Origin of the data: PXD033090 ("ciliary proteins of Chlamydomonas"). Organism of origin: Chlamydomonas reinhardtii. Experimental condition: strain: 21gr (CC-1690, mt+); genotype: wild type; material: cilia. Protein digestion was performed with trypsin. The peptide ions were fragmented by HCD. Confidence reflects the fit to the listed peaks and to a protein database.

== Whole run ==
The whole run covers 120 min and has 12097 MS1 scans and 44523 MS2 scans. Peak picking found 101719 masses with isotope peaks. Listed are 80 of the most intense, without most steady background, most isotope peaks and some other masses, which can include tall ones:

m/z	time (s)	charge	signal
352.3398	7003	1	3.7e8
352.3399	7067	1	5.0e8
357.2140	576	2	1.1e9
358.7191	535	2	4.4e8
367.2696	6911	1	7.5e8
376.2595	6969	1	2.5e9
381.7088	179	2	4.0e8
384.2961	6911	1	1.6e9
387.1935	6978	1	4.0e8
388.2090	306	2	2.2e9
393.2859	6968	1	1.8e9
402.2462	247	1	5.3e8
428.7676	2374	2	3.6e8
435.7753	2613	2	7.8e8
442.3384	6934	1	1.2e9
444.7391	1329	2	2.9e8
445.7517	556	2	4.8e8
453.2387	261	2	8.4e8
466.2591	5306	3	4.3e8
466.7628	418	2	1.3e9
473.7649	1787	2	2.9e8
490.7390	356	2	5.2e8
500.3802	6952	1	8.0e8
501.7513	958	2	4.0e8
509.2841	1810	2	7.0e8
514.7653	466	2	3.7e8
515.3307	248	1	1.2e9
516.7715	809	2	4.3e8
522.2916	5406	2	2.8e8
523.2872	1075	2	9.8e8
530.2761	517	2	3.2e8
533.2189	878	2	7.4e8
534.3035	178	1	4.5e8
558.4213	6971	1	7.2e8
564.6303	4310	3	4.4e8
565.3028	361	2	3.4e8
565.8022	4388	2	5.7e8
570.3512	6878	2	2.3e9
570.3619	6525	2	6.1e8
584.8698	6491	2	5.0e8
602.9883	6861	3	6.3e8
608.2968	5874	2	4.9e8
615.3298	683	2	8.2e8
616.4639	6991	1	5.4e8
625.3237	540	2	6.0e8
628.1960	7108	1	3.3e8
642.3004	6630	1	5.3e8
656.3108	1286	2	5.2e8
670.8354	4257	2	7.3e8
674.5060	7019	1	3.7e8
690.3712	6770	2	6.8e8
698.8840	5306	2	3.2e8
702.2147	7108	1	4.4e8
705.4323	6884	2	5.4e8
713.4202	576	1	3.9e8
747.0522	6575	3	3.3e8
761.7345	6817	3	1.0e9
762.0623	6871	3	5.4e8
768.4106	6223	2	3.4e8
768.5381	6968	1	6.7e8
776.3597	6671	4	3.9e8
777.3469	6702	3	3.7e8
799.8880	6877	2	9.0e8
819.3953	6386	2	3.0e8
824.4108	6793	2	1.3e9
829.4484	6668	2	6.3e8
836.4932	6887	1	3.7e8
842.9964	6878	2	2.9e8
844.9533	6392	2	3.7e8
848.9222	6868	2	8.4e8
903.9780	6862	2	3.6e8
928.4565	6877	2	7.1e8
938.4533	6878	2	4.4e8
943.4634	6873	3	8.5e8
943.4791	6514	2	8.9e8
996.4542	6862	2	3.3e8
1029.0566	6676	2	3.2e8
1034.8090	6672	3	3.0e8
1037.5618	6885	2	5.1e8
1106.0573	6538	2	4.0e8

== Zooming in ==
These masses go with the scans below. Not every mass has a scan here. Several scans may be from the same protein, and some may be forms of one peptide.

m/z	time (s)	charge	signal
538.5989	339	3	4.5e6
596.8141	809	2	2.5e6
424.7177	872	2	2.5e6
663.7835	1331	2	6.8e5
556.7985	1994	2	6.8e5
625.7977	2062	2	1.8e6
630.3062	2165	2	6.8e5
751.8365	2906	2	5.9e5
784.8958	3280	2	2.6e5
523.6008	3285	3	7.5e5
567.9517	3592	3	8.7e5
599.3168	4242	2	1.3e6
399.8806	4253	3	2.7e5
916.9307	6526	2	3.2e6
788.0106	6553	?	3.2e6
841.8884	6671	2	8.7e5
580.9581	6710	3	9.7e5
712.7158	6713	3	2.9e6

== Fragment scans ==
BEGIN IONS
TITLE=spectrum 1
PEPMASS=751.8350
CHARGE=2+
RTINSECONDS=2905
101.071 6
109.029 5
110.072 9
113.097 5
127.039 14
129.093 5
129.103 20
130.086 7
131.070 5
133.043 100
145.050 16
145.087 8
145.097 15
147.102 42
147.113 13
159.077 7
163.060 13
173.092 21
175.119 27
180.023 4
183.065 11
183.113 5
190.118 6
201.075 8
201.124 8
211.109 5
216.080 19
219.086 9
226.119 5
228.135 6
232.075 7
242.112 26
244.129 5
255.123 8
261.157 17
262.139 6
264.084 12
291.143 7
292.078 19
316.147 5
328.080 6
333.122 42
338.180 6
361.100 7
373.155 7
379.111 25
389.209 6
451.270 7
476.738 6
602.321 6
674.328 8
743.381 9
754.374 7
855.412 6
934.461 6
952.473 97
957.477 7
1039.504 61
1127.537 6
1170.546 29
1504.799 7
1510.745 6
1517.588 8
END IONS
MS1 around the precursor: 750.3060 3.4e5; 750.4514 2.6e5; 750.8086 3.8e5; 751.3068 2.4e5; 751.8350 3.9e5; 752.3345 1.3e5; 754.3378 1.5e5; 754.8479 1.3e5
Labelled peaks: 175.119 [y1 +R]; 338.180 [y2 +Y]; 451.270 [y3 +L]; 754.374 [y6 +SSE]; 855.412 [y7 +T]; 952.473 [y8 +P]; 476.738 [y8²⁺]; 1039.504 [y9 +S]; 1170.546 [y10 +M]; 173.092 [b2 +TA]; 333.122 [b3 +C[Carbamidomethyl]]; 934.461 [y8-H2O]; 145.097 [a2]; 361.100 [internal-C[Carbamidomethyl]MS-H2O]; 379.111 [internal-C[Carbamidomethyl]MS]; 133.043 [imm C(cam)]
Rank 1: TAC[Carbamidomethyl]MSPTSSELYR
Conf.: 0.99
Protein: Nephrocystin 3-like N-terminal domain-containing protein (CHLRE_04g222000v5, A0A2K3DUD7)

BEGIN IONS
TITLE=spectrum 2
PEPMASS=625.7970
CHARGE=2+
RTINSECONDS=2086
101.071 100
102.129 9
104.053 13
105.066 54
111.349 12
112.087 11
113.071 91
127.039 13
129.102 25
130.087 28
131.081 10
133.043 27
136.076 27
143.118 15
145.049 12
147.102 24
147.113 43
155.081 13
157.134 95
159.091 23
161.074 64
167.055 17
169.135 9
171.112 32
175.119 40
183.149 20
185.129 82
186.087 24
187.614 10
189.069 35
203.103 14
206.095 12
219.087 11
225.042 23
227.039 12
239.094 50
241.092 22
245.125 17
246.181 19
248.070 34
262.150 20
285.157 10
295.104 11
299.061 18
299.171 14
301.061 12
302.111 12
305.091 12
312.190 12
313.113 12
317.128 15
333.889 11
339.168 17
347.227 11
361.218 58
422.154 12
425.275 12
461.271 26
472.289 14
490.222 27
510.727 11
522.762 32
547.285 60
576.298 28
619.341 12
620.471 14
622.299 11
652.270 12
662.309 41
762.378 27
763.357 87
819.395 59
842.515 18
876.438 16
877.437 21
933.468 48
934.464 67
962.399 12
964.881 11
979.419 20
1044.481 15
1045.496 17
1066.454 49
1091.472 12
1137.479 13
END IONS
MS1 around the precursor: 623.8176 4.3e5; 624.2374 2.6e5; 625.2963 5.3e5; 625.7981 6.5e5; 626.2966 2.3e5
Labelled peaks: 147.113 [y1 +K]; 246.181 [y2 +V]; 347.227 [y3 +T]; 461.271 [y4 +N]; 576.298 [y5 +D]; 762.378 [y6 +W]; 819.395 [y7 +G]; 979.419 [y8 +C[Carbamidomethyl]]; 490.222 [y8²⁺]; 1066.454 [y9 +S]; 1137.479 [y10 +A]; 185.129 [b2 +LA]; 129.102 [y1-H2O]; 130.087 [y1-NH3]; 962.399 [y8-NH3]; 157.134 [a2]; 305.091 [internal-SC[Carbamidomethyl]G]; 133.043 [imm C(cam)]; 159.091 [imm W]
Rank 1: LASC[Carbamidomethyl]GWDNTVK
Conf.: 0.99
Protein: Nephrocystin 3-like N-terminal domain-containing protein (CHLRE_04g222000v5, A0A2K3DUD7)
Likely also present: GMQGLTDADVSR/2 at m/z 625.30, with 175.119 [y1]; 189.069 [b2]; 262.150 [y2]; 317.128 [b3]; 361.218 [y3]; 547.285 [y5]; 662.309 [y6]; 763.357 [y7]; 876.438 [y8]

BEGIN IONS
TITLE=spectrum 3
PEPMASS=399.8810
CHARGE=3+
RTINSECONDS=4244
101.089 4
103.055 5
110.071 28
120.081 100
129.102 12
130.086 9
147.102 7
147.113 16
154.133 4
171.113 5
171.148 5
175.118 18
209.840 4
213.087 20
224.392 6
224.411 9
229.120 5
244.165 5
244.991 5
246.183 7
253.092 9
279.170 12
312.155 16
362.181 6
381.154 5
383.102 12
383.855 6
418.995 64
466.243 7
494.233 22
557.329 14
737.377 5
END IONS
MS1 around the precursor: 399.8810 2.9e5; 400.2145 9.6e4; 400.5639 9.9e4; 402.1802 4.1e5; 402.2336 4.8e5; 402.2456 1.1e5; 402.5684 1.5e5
Labelled peaks: 147.113 [y1 +K]; 246.183 [y2 +V]; 557.329 [y5 +PDV]; 279.170 [y5²⁺]; 253.092 [b2 +HD]; 494.233 [b5 +IGA]; 129.102 [y1-H2O]; 130.086 [y1-NH3]; 312.155 [b6-H2O²⁺]; 466.243 [a5]; 171.113 [internal-IG]; 213.087 [internal-PD]; 229.120 [internal-DI]; 110.071 [imm H]; 120.081 [imm F]
Rank 1: HDIGAFPDVVK
Conf.: 0.99
Protein: Nephrocystin 3-like N-terminal domain-containing protein (CHLRE_04g222000v5, A0A2K3DUD7)

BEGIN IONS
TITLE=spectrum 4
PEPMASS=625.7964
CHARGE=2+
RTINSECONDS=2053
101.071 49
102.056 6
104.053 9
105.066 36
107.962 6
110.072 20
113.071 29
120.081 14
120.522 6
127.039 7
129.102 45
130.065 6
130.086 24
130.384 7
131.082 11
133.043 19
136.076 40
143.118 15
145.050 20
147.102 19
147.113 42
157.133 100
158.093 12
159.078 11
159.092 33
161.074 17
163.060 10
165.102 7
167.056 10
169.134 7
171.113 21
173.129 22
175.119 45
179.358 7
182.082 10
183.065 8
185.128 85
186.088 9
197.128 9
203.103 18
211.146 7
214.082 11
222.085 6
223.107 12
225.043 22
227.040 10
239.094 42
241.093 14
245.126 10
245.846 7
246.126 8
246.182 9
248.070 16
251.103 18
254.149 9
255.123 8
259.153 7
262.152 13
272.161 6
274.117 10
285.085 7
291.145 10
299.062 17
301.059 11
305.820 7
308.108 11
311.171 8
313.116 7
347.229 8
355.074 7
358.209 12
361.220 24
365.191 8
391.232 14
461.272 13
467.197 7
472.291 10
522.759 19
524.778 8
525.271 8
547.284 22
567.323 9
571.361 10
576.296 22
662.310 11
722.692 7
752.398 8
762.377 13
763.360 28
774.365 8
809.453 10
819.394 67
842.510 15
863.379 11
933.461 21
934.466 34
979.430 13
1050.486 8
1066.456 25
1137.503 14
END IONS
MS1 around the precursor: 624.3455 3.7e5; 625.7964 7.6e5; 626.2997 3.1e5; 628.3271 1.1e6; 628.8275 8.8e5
The same precursor as scan 2. Shared peaks include scan 2's y3, y4, y5, y6, y7, y8, y9 and y10.
Labelled peaks: 147.113 [y1 +K]; 246.182 [y2 +V]; 347.229 [y3 +T]; 461.272 [y4 +N]; 576.296 [y5 +D]; 762.377 [y6 +W]; 819.394 [y7 +G]; 979.430 [y8 +C[Carbamidomethyl]]; 1066.456 [y9 +S]; 1137.503 [y10 +A]; 185.128 [b2 +LA]; 272.161 [b3 +S]; 129.102 [y1-H2O]; 130.086 [y1-NH3]; 254.149 [b3-H2O]; 157.133 [a2]; 133.043 [imm C(cam)]; 159.092 [imm W]
Rank 1: LASC[Carbamidomethyl]GWDNTVK
Conf.: 0.99
Protein: Nephrocystin 3-like N-terminal domain-containing protein (CHLRE_04g222000v5, A0A2K3DUD7)
Likely also present: GMQGLTDADVSR/2 at m/z 625.30, with 175.119 [y1]; 262.152 [y2]; 361.220 [y3]; 547.284 [y5]; 662.310 [y6]; 763.360 [y7]; 933.461 [y9]

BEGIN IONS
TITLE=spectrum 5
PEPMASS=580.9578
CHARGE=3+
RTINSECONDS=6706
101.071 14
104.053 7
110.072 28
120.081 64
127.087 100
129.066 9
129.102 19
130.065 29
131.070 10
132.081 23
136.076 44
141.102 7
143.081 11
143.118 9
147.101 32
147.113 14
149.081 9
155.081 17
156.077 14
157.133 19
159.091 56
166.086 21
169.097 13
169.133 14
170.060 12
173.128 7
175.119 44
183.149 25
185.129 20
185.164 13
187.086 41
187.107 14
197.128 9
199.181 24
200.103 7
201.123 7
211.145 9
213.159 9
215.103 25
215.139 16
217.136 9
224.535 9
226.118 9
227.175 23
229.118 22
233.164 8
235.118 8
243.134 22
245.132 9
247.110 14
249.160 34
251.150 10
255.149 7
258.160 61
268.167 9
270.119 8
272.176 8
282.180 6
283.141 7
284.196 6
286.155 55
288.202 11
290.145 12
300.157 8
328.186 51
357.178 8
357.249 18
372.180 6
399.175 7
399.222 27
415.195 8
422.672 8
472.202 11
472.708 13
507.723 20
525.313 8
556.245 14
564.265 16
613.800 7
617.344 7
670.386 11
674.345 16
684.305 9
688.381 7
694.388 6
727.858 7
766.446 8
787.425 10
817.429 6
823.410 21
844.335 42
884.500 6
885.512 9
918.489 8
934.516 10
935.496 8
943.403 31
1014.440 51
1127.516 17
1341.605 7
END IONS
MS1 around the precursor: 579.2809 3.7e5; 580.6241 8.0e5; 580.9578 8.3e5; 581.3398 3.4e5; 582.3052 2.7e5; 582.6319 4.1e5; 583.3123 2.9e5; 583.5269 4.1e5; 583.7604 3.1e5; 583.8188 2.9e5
Labelled peaks: 175.119 [y1 +R]; 290.145 [y2 +D]; 556.245 [y4 +HE]; 684.305 [y5 +Q]; 844.335 [y6 +C[Carbamidomethyl]]; 422.672 [y6²⁺]; 943.403 [y7 +V]; 472.202 [y7²⁺]; 1014.440 [y8 +A]; 507.723 [y8²⁺]; 1127.516 [y9 +L]; 564.265 [y9²⁺]; 613.800 [y10²⁺ +V]; 1341.605 [y11 +D]; 727.858 [y12²⁺ +L]; 286.155 [b2 +VW]; 258.160 [a2]; 284.196 [internal-VLA]; 328.186 [internal-LDV]; 399.222 [internal-DVLA]; 415.195 [internal-WLD]; 101.071 [imm Q]; 110.072 [imm H]; 159.091 [imm W]; 472.708 [y7²⁺+i]
Rank 1: VWLDVLAVC[Carbamidomethyl]QHEDR picked at isotope +1
Conf.: 0.99
Protein: Nephrocystin 3-like N-terminal domain-containing protein (CHLRE_04g222000v5, A0A2K3DUD7)

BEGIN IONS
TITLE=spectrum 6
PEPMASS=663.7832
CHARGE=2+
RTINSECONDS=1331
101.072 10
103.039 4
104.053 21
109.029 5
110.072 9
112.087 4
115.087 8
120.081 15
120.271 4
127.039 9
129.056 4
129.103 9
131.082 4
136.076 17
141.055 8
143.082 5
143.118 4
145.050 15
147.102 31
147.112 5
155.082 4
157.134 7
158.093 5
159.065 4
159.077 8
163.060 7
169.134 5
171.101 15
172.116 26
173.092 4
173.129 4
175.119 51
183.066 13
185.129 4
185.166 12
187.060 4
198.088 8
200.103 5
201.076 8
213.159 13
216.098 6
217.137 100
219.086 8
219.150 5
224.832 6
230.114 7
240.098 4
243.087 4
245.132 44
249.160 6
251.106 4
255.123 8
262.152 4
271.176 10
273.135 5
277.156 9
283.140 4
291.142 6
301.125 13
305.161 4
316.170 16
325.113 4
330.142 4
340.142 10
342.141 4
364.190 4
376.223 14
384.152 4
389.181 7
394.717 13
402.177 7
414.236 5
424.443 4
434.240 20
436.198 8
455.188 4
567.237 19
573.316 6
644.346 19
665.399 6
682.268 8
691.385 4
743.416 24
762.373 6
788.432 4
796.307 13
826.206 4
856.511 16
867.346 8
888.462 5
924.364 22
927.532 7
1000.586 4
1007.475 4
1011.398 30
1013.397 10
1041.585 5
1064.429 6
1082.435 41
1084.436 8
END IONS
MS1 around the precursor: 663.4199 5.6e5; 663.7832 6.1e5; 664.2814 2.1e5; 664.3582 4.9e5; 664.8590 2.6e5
Labelled peaks: 175.119 [y1 +R]; 436.198 [y3 +TC[Carbamidomethyl]]; 567.237 [y4 +M]; 682.268 [y5 +D]; 796.307 [y6 +N]; 867.346 [y7 +A]; 924.364 [y8 +G]; 1011.398 [y9 +S]; 1082.435 [y10 +A]; 245.132 [b2 +ML]; 316.170 [b3 +A]; 158.093 [y1-NH3]; 1064.429 [y10-H2O]; 217.137 [a2]; 198.088 [internal-ASG-H2O]; 216.098 [internal-ASG]; 330.142 [internal-SGAN]; 104.053 [imm M]; 112.087 [imm R-NH3]
Rank 1: MLASGANDMTC[Carbamidomethyl]R
Conf.: 0.99
Protein: Nephrocystin 3-like N-terminal domain-containing protein (CHLRE_04g222000v5, A0A2K3DUD7)

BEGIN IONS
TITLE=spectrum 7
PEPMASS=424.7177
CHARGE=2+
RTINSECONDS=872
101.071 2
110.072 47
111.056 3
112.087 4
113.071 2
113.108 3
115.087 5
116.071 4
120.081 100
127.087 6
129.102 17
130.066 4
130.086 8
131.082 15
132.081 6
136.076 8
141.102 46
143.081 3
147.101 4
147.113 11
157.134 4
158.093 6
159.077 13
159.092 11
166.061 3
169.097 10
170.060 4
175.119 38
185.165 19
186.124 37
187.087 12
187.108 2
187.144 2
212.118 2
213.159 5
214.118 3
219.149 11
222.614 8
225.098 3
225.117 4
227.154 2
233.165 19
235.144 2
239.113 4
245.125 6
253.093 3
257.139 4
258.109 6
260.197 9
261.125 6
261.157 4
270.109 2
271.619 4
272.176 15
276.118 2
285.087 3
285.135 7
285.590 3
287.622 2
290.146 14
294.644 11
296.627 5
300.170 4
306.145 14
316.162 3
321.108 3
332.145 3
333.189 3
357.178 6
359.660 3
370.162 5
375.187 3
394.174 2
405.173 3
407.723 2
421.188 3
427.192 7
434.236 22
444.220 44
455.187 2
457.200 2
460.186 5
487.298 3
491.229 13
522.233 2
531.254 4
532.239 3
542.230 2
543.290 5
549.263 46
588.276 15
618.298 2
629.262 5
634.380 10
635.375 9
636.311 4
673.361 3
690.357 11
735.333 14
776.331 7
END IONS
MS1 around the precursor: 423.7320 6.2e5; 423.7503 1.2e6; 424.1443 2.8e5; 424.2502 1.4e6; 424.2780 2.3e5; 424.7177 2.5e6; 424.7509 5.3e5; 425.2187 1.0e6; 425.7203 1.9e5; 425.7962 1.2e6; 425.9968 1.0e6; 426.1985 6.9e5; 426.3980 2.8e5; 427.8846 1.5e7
Labelled peaks: 175.119 [y1 +R]; 333.189 [y3 +AS]; 434.236 [y4 +T]; 549.263 [y5 +D]; 735.333 [y6 +W]; 300.170 [b2 +LW]; 158.093 [y1-NH3]; 245.125 [y2-NH3]; 316.162 [y3-NH3]; 531.254 [y5-H2O]; 532.239 [y5-NH3]; 359.660 [y6-NH3²⁺]; 272.176 [a2]; 112.087 [imm R-NH3]; 159.092 [imm W]
Rank 1: LWDTASR
Conf.: 0.85
Protein: Nephrocystin 3-like N-terminal domain-containing protein (CHLRE_04g222000v5, A0A2K3DUD7)

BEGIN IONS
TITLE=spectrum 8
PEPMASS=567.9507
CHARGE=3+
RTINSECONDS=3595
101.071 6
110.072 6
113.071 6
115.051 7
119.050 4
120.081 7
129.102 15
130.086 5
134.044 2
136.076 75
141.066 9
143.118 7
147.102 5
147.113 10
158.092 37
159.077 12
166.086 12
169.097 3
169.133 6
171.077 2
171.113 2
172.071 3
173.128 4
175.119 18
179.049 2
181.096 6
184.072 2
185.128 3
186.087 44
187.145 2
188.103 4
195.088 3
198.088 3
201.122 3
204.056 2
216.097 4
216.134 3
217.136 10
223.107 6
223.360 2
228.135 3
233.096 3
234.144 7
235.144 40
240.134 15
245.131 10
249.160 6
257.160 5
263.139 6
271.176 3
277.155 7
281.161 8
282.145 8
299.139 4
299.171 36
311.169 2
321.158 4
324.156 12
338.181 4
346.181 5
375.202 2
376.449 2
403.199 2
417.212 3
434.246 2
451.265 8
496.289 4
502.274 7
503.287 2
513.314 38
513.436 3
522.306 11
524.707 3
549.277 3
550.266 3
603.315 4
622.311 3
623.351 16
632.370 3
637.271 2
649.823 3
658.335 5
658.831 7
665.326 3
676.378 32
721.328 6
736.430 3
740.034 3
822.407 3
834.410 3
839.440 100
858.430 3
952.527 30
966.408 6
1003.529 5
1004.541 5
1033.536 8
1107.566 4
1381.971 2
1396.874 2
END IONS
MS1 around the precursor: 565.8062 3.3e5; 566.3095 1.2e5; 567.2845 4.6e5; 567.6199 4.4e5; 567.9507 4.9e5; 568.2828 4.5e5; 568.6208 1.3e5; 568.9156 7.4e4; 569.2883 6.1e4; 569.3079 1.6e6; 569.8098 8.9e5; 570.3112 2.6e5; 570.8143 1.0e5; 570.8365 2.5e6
Labelled peaks: 175.119 [y1 +R]; 338.181 [y2 +Y]; 451.265 [y3 +L]; 522.306 [y4 +A]; 623.351 [y5 +T]; 736.430 [y6 +L]; 1107.566 [y11]; 115.051 [b2 +GG]; 172.071 [b3 +G]; 966.408 [b13]; 158.092 [y1-NH3]; 321.158 [y2-NH3]; 434.246 [y3-NH3]; 1033.536 [y10-NH3]; 186.087 [internal-GGA]; 198.088 [internal-GGT-H2O]; 216.097 [internal-GGT]; 110.072 [imm H]; 136.076 [imm Y]
Rank 1: GGGGTAGHGGAADLTALYR
Conf.: 0.99
Protein: Nephrocystin 3-like N-terminal domain-containing protein (CHLRE_04g222000v5, A0A2K3DUD7)

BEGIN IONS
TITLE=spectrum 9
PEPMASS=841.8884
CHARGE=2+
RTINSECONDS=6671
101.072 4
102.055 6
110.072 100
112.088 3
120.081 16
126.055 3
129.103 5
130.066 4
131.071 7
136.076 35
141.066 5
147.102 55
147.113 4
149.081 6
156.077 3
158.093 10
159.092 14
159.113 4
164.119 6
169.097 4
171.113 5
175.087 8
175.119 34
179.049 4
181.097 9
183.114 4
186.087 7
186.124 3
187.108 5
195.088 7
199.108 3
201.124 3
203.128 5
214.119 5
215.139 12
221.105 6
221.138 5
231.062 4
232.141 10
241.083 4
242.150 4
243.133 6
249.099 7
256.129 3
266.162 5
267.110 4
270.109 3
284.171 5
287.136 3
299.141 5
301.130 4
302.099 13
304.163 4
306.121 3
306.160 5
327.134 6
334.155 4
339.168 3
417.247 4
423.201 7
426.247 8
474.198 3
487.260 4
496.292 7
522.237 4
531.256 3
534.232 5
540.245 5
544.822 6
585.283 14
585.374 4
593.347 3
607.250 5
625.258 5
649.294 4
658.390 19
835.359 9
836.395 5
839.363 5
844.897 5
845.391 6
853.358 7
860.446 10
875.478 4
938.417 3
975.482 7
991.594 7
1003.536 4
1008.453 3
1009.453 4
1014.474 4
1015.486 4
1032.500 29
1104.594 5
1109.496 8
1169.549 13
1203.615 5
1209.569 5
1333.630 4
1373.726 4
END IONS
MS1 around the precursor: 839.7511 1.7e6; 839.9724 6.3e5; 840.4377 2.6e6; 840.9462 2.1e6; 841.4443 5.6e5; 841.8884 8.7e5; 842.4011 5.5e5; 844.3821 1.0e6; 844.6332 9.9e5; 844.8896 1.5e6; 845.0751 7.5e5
Labelled peaks: 175.119 [y1 +R]; 232.141 [y2 +G]; 531.256 [y5 +SPD]; 1008.453 [y9]; 1109.496 [y10 +T]; 474.198 [b4]; 158.093 [y1-NH3]; 141.066 [b2-H2O]; 270.109 [b3-H2O]; 102.055 [imm E]; 112.088 [imm R-NH3]; 120.081 [imm F]; 159.092 [imm W]; 1009.453 [y9+i]
Rank 1: GTEWVTAVC[Carbamidomethyl]FSPDGR picked at isotope +1
Conf.: 0.40
Protein: Nephrocystin 3-like N-terminal domain-containing protein (CHLRE_04g222000v5, A0A2K3DUD7), if the peptide is right

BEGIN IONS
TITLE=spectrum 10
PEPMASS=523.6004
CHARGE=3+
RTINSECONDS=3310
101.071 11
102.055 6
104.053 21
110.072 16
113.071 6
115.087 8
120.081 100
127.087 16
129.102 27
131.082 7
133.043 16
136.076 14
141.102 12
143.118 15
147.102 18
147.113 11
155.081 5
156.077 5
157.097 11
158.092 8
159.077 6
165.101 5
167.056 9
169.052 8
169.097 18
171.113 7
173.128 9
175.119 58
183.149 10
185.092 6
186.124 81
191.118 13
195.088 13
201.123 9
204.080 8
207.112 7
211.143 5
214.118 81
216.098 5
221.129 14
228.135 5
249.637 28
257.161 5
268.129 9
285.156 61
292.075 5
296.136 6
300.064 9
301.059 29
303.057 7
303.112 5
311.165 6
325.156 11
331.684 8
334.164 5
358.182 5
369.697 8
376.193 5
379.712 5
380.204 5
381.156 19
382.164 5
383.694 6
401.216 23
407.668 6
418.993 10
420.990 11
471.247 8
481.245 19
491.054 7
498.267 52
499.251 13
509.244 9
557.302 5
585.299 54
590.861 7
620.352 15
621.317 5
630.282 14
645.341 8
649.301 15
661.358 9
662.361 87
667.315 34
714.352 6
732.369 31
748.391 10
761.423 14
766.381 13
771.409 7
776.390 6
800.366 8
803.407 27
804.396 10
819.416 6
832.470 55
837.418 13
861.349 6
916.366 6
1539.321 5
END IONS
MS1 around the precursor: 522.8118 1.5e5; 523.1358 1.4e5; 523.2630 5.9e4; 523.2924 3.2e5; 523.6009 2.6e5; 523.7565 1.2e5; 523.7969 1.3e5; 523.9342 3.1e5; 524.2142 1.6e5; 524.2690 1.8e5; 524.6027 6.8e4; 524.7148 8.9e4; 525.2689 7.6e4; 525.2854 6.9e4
Labelled peaks: 175.119 [y1 +R]; 401.216 [y3 +PE]; 498.267 [y4 +P]; 249.637 [y4²⁺]; 585.299 [y5 +S]; 732.369 [y6 +F]; 803.407 [y7 +A]; 195.088 [b2 +GH]; 296.136 [b3 +T]; 509.244 [b6 +GGV]; 667.315 [b8 +TG]; 334.164 [b8²⁺]; 766.381 [b9 +V]; 383.694 [b9²⁺]; 837.418 [b10 +A]; 158.092 [y1-NH3]; 481.245 [y4-NH3]; 714.352 [y6-H2O]; 471.247 [y9-H2O²⁺]; 649.301 [b8-H2O]; 325.156 [b8-H2O²⁺]; 819.416 [b10-H2O]; 214.118 [internal-GGV]; 216.098 [internal-TGG]; 228.135 [internal-GVA]; 102.055 [imm E]; 110.072 [imm H]; 120.081 [imm F]
Rank 1: GHTGGVTGVAFSPPER
Conf.: 0.99
Protein: Nephrocystin 3-like N-terminal domain-containing protein (CHLRE_04g222000v5, A0A2K3DUD7)

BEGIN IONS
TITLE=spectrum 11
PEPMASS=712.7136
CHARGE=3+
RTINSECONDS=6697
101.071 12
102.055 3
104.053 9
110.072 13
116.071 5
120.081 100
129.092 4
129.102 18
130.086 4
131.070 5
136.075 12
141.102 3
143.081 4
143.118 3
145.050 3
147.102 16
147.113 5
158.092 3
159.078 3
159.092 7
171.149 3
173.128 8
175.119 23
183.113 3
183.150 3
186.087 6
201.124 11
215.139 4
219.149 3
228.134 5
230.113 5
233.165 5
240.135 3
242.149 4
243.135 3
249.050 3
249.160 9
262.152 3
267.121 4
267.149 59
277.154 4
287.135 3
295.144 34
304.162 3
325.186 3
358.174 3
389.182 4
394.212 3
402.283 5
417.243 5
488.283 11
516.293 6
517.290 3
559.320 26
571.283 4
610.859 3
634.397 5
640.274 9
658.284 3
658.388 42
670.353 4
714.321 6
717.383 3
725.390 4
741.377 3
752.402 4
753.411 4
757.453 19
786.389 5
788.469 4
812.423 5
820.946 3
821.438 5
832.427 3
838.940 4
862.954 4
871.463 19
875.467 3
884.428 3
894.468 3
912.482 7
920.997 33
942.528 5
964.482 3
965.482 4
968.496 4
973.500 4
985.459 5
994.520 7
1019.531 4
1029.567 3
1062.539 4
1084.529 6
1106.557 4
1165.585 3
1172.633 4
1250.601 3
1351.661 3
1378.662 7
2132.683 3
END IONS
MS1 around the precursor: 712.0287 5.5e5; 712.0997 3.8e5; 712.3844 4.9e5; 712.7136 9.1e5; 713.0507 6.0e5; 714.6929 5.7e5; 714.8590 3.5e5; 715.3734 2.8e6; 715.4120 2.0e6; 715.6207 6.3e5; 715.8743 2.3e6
Labelled peaks: 175.119 [y1 +R]; 304.162 [y2 +E]; 417.243 [y3 +L]; 488.283 [y4 +A]; 559.320 [y5 +A]; 658.388 [y6 +V]; 757.453 [y7 +V]; 942.528 [y9 +GQ]; 1029.567 [y10 +S]; 820.946 [y16²⁺]; 871.463 [y17²⁺ +T]; 920.997 [y18²⁺ +V]; 994.520 [y19²⁺ +F]; 295.144 [b2 +FF]; 394.212 [b3 +V]; 752.402 [b6 +TTR]; 964.482 [b8 +PD]; 1106.557 [b10 +AA]; 1250.601 [b12 +SG]; 1378.662 [b13 +Q]; 158.092 [y1-NH3]; 287.135 [y2-NH3]; 812.423 [y16-NH3²⁺]; 862.954 [y17-NH3²⁺]; 912.482 [y18-NH3²⁺]; 832.427 [b7-NH3]; 267.149 [a2]; 143.081 [internal-AA]; 159.078 [internal-AS]; 173.128 [internal-VT-CO]; 183.113 [internal-VT-H2O]; 186.087 [internal-GQ]; 201.124 [internal-VT]; 215.139 [internal-LE-CO]; 228.134 [internal-QV]; 230.113 [internal-AAS]; 242.149 [internal-VAA]; 243.135 [internal-LE]; 101.071 [imm Q]; 102.055 [imm E]; 120.081 [imm F]; 753.411 [b6+i]; 965.482 [b8+i]
Rank 1: FFVTTRPDAASGQVVAALER picked at isotope +1
Conf.: 0.99
Protein: Nephrocystin 3-like N-terminal domain-containing protein (CHLRE_04g222000v5, A0A2K3DUD7)

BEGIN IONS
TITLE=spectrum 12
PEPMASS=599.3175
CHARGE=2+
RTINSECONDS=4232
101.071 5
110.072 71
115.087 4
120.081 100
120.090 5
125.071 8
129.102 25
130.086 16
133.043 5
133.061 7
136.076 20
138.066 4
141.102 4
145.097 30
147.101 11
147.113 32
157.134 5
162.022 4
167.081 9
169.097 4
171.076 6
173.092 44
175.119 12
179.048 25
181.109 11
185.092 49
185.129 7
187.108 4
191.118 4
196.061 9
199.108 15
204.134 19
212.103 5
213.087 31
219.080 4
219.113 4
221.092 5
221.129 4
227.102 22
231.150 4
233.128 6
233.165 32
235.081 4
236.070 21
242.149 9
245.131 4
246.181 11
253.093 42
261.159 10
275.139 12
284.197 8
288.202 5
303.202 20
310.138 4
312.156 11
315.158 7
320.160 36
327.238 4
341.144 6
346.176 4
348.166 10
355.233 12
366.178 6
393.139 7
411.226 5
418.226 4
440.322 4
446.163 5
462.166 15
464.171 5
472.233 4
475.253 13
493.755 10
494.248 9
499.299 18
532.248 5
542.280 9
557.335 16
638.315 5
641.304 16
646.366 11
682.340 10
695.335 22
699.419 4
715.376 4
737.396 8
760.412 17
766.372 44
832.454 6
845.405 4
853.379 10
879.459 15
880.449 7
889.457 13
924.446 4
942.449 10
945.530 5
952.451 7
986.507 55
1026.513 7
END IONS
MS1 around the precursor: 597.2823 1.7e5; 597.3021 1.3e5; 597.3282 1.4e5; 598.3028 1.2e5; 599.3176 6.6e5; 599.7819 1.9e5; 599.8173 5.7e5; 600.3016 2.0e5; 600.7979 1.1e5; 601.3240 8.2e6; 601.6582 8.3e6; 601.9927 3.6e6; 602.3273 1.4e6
The same neutral mass as scan 3, at another charge and at about the same time. Recurring here: scan 3's b2, y1, y2 and y5.
Labelled peaks: 147.113 [y1 +K]; 246.181 [y2 +V]; 557.335 [y5 +PDV]; 832.454 [y8 +GAF]; 945.530 [y9 +I]; 253.093 [b2 +HD]; 366.178 [b3 +I]; 641.304 [b6 +GAF]; 853.379 [b8 +PD]; 952.451 [b9 +V]; 129.102 [y1-H2O]; 130.086 [y1-NH3]; 327.238 [y3-H2O]; 235.081 [b2-H2O]; 348.166 [b3-H2O]; 242.149 [internal-IGA]; 312.156 [internal-PDV]; 411.226 [internal-PDVV]; 110.072 [imm H]; 120.081 [imm F]
Rank 1: HDIGAFPDVVK
Conf.: 0.99
Protein: Nephrocystin 3-like N-terminal domain-containing protein (CHLRE_04g222000v5, A0A2K3DUD7)
Likely also present: TAFIAGYGDVGK/2 at m/z 599.81, with 173.092 [b2]; 204.134 [y2]; 303.202 [y3]; 320.160 [b3]; 418.226 [y4]; 475.253 [y5]; 638.315 [y6]; 695.335 [y7]; 766.372 [y8]; 879.459 [y9]

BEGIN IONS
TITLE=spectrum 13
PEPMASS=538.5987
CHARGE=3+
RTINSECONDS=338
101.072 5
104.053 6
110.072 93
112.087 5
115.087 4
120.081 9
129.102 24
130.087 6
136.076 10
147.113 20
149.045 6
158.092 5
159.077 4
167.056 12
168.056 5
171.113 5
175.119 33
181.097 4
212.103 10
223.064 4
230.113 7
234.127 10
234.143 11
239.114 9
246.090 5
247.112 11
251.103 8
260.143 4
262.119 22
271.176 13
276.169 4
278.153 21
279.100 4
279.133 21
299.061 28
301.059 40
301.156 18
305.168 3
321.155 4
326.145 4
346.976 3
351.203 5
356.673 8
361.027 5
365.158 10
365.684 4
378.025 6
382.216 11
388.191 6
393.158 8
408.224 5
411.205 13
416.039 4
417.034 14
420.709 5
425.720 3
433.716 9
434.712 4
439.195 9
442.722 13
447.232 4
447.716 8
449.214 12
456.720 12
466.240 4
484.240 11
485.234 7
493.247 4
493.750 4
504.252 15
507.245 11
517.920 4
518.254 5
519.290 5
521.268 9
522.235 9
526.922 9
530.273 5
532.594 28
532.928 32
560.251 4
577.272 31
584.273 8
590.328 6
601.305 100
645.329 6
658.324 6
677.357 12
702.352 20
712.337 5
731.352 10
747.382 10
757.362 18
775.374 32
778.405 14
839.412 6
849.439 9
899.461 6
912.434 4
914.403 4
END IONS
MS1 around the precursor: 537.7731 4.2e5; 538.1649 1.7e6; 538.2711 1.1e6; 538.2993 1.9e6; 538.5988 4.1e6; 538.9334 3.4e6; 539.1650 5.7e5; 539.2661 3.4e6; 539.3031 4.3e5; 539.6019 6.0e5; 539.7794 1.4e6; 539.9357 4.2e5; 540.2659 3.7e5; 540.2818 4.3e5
Labelled peaks: 175.119 [y1 +R]; 276.169 [y2 +T]; 447.232 [y4 +GN]; 504.252 [y5 +G]; 601.305 [y6 +P]; 301.156 [y6²⁺]; 702.352 [y7 +T]; 839.412 [y8 +H]; 449.214 [b3 +RYE]; 577.272 [b4 +Q]; 775.374 [b6 +PT]; 388.191 [b6²⁺]; 912.434 [b7 +H]; 456.720 [b7²⁺]; 507.245 [b8²⁺ +T]; 158.092 [y1-NH3]; 411.205 [y8-H2O²⁺]; 560.251 [b4-NH3]; 757.362 [b6-H2O]; 447.716 [b7-H2O²⁺]; 747.382 [a6]; 532.594 [precursor-H2O³⁺]; 212.103 [internal-PGG]; 239.114 [internal-TH]; 326.145 [internal-PGGN]; 101.072 [imm Q]; 110.072 [imm H]; 112.087 [imm R-NH3]; 136.076 [imm Y]; 532.928 [precursor-H2O³⁺+i]
Rank 1: RYEQPTHTPGGNTR
Conf.: 0.99
Protein: Nephrocystin 3-like N-terminal domain-containing protein (CHLRE_04g222000v5, A0A2K3DUD7)

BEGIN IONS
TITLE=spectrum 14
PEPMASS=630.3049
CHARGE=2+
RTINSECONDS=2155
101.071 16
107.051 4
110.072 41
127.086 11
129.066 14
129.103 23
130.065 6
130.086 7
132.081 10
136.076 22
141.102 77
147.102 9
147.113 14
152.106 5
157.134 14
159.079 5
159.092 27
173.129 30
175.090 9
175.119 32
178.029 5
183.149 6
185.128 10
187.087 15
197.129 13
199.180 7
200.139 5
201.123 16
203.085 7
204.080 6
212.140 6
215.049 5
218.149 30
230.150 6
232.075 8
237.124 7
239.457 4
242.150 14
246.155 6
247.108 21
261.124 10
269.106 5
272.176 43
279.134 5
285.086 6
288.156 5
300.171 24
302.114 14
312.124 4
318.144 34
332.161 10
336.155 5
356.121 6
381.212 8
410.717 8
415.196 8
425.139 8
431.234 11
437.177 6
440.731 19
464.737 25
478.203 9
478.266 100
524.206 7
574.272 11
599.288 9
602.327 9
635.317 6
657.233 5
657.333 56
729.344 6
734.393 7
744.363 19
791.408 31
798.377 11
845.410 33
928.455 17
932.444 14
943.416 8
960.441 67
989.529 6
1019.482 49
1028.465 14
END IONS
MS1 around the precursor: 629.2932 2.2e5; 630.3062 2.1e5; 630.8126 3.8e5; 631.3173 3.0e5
Labelled peaks: 175.119 [y1 +R]; 246.155 [y2 +A]; 431.234 [y4 +AN]; 657.333 [y6 +PE]; 744.363 [y7 +S]; 845.410 [y8 +T]; 960.441 [y9 +D]; 300.171 [b2 +LW]; 415.196 [b3 +D]; 943.416 [y9-NH3]; 272.176 [a2]; 159.092 [imm W]
Rank 1: LWDTSPEANAR
Conf.: 0.99
Protein: Nephrocystin 3-like N-terminal domain-containing protein (CHLRE_04g222000v5, A0A2K3DUD7)

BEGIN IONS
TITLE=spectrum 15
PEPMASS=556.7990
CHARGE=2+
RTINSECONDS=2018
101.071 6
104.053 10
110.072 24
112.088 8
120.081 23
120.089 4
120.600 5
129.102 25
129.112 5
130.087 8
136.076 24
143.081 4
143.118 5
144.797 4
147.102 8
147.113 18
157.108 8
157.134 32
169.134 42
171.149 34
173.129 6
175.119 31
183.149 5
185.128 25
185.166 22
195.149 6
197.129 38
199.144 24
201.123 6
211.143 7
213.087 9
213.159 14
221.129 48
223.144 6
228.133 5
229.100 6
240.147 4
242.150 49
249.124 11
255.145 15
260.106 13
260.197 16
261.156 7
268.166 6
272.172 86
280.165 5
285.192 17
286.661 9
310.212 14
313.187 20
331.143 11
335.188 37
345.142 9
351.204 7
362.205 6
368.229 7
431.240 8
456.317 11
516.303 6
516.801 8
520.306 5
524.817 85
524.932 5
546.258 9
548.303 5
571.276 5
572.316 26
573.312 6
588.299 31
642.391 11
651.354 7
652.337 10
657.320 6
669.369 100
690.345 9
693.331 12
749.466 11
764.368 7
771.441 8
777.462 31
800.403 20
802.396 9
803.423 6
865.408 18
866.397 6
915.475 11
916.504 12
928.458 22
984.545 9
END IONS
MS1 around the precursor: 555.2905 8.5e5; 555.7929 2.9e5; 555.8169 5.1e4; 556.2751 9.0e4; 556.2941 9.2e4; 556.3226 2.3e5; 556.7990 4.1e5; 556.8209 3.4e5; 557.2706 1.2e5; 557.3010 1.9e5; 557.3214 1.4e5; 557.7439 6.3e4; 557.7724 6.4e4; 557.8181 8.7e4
Labelled peaks: 175.119 [y1 +R]; 572.316 [y6]; 286.661 [y6²⁺]; 669.369 [y7 +P]; 335.188 [y7²⁺]; 800.403 [y8 +M]; 185.128 [b2 +AL]; 242.150 [b3 +G]; 313.187 [b4 +A]; 157.108 [y1-H2O]; 651.354 [y7-H2O]; 652.337 [y7-NH3]; 157.134 [a2]; 285.192 [a4]; 260.106 [internal-GAM]; 104.053 [imm M]; 112.088 [imm R-NH3]
Rank 1: ALGAMPPGAATR
Conf.: 0.99
Protein: Nephrocystin 3-like N-terminal domain-containing protein (CHLRE_04g222000v5, A0A2K3DUD7)

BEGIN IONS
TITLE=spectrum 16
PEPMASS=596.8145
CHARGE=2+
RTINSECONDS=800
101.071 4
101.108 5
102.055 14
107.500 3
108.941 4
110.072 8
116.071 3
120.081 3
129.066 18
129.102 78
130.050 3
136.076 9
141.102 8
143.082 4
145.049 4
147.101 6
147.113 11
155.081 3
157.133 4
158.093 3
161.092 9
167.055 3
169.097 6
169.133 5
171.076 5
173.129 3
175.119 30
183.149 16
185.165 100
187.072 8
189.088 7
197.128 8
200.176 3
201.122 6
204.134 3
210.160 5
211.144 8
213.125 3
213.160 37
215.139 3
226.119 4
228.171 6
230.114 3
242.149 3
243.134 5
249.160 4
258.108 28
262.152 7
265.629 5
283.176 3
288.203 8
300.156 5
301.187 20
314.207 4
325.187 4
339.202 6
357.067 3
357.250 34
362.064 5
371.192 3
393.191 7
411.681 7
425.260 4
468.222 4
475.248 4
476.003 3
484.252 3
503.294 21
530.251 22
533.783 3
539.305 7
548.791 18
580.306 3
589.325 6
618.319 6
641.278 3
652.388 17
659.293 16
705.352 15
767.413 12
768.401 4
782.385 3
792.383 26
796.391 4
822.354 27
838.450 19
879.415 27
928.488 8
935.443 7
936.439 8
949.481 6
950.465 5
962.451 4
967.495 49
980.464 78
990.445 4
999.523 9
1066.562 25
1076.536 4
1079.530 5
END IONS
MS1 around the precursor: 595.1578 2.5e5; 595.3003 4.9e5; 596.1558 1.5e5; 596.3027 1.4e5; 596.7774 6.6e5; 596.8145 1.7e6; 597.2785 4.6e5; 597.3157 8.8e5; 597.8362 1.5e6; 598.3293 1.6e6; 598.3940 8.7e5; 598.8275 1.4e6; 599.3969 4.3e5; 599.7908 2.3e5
Labelled peaks: 175.119 [y1 +R]; 288.203 [y2 +L]; 503.294 [y4 +NT]; 618.319 [y5 +D]; 705.352 [y6 +S]; 792.383 [y7 +S]; 879.415 [y8 +S]; 980.464 [y9 +T]; 1079.530 [y10 +V]; 213.160 [b2 +LV]; 314.207 [b3 +T]; 158.093 [y1-NH3]; 962.451 [y9-H2O]; 185.165 [a2]
Rank 1: LVTSSSDNTLR
Conf.: 0.99
Protein: Nephrocystin 3-like N-terminal domain-containing protein (CHLRE_04g222000v5, A0A2K3DUD7)

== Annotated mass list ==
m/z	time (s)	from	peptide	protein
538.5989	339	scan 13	RYEQPTHTPGGNTR	Nephrocystin 3-like N-terminal domain-containing protein (A0A2K3DUD7)
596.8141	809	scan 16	LVTSSSDNTLR	Nephrocystin 3-like N-terminal domain-containing protein (A0A2K3DUD7)
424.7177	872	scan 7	LWDTASR	Nephrocystin 3-like N-terminal domain-containing protein (A0A2K3DUD7)
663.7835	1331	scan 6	MLASGANDMTC[Carbamidomethyl]R	Nephrocystin 3-like N-terminal domain-containing protein (A0A2K3DUD7)
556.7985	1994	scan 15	ALGAMPPGAATR	Nephrocystin 3-like N-terminal domain-containing protein (A0A2K3DUD7)
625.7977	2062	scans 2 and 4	LASC[Carbamidomethyl]GWDNTVK	Nephrocystin 3-like N-terminal domain-containing protein (A0A2K3DUD7)
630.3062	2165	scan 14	LWDTSPEANAR	Nephrocystin 3-like N-terminal domain-containing protein (A0A2K3DUD7)
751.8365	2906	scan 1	TAC[Carbamidomethyl]MSPTSSELYR	Nephrocystin 3-like N-terminal domain-containing protein (A0A2K3DUD7)
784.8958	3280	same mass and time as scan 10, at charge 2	GHTGGVTGVAFSPPER	Nephrocystin 3-like N-terminal domain-containing protein (A0A2K3DUD7)
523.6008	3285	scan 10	GHTGGVTGVAFSPPER	Nephrocystin 3-like N-terminal domain-containing protein (A0A2K3DUD7)
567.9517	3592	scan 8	GGGGTAGHGGAADLTALYR	Nephrocystin 3-like N-terminal domain-containing protein (A0A2K3DUD7)
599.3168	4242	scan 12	HDIGAFPDVVK	Nephrocystin 3-like N-terminal domain-containing protein (A0A2K3DUD7)
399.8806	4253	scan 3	HDIGAFPDVVK	Nephrocystin 3-like N-terminal domain-containing protein (A0A2K3DUD7)
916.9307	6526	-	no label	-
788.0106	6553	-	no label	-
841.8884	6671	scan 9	GTEWVTAVC[Carbamidomethyl]FSPDGR picked at isotope +1 (only a guess)	Nephrocystin 3-like N-terminal domain-containing protein (A0A2K3DUD7), if the peptide is right
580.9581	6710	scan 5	VWLDVLAVC[Carbamidomethyl]QHEDR picked at isotope +1	Nephrocystin 3-like N-terminal domain-containing protein (A0A2K3DUD7)
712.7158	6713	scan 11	FFVTTRPDAASGQVVAALER picked at isotope +1	Nephrocystin 3-like N-terminal domain-containing protein (A0A2K3DUD7)

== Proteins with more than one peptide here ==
- Scans 1, 2, 3, 4, 5, 6, 7, 8, 10, 11, 12, 13, 14, 15 and 16: 13 peptides of Nephrocystin 3-like N-terminal domain-containing protein (CHLRE_04g222000v5, A0A2K3DUD7). These scans cover residues 212-225, 231-241, 454-467, 647-666, 864-882, 1149-1160, 1188-1200, 1292-1303, 1318-1333, 1339-1349, 1552-1562, 1989-1995 and 2031-2041 of its 2197 residues. Scan 9 may belong here too.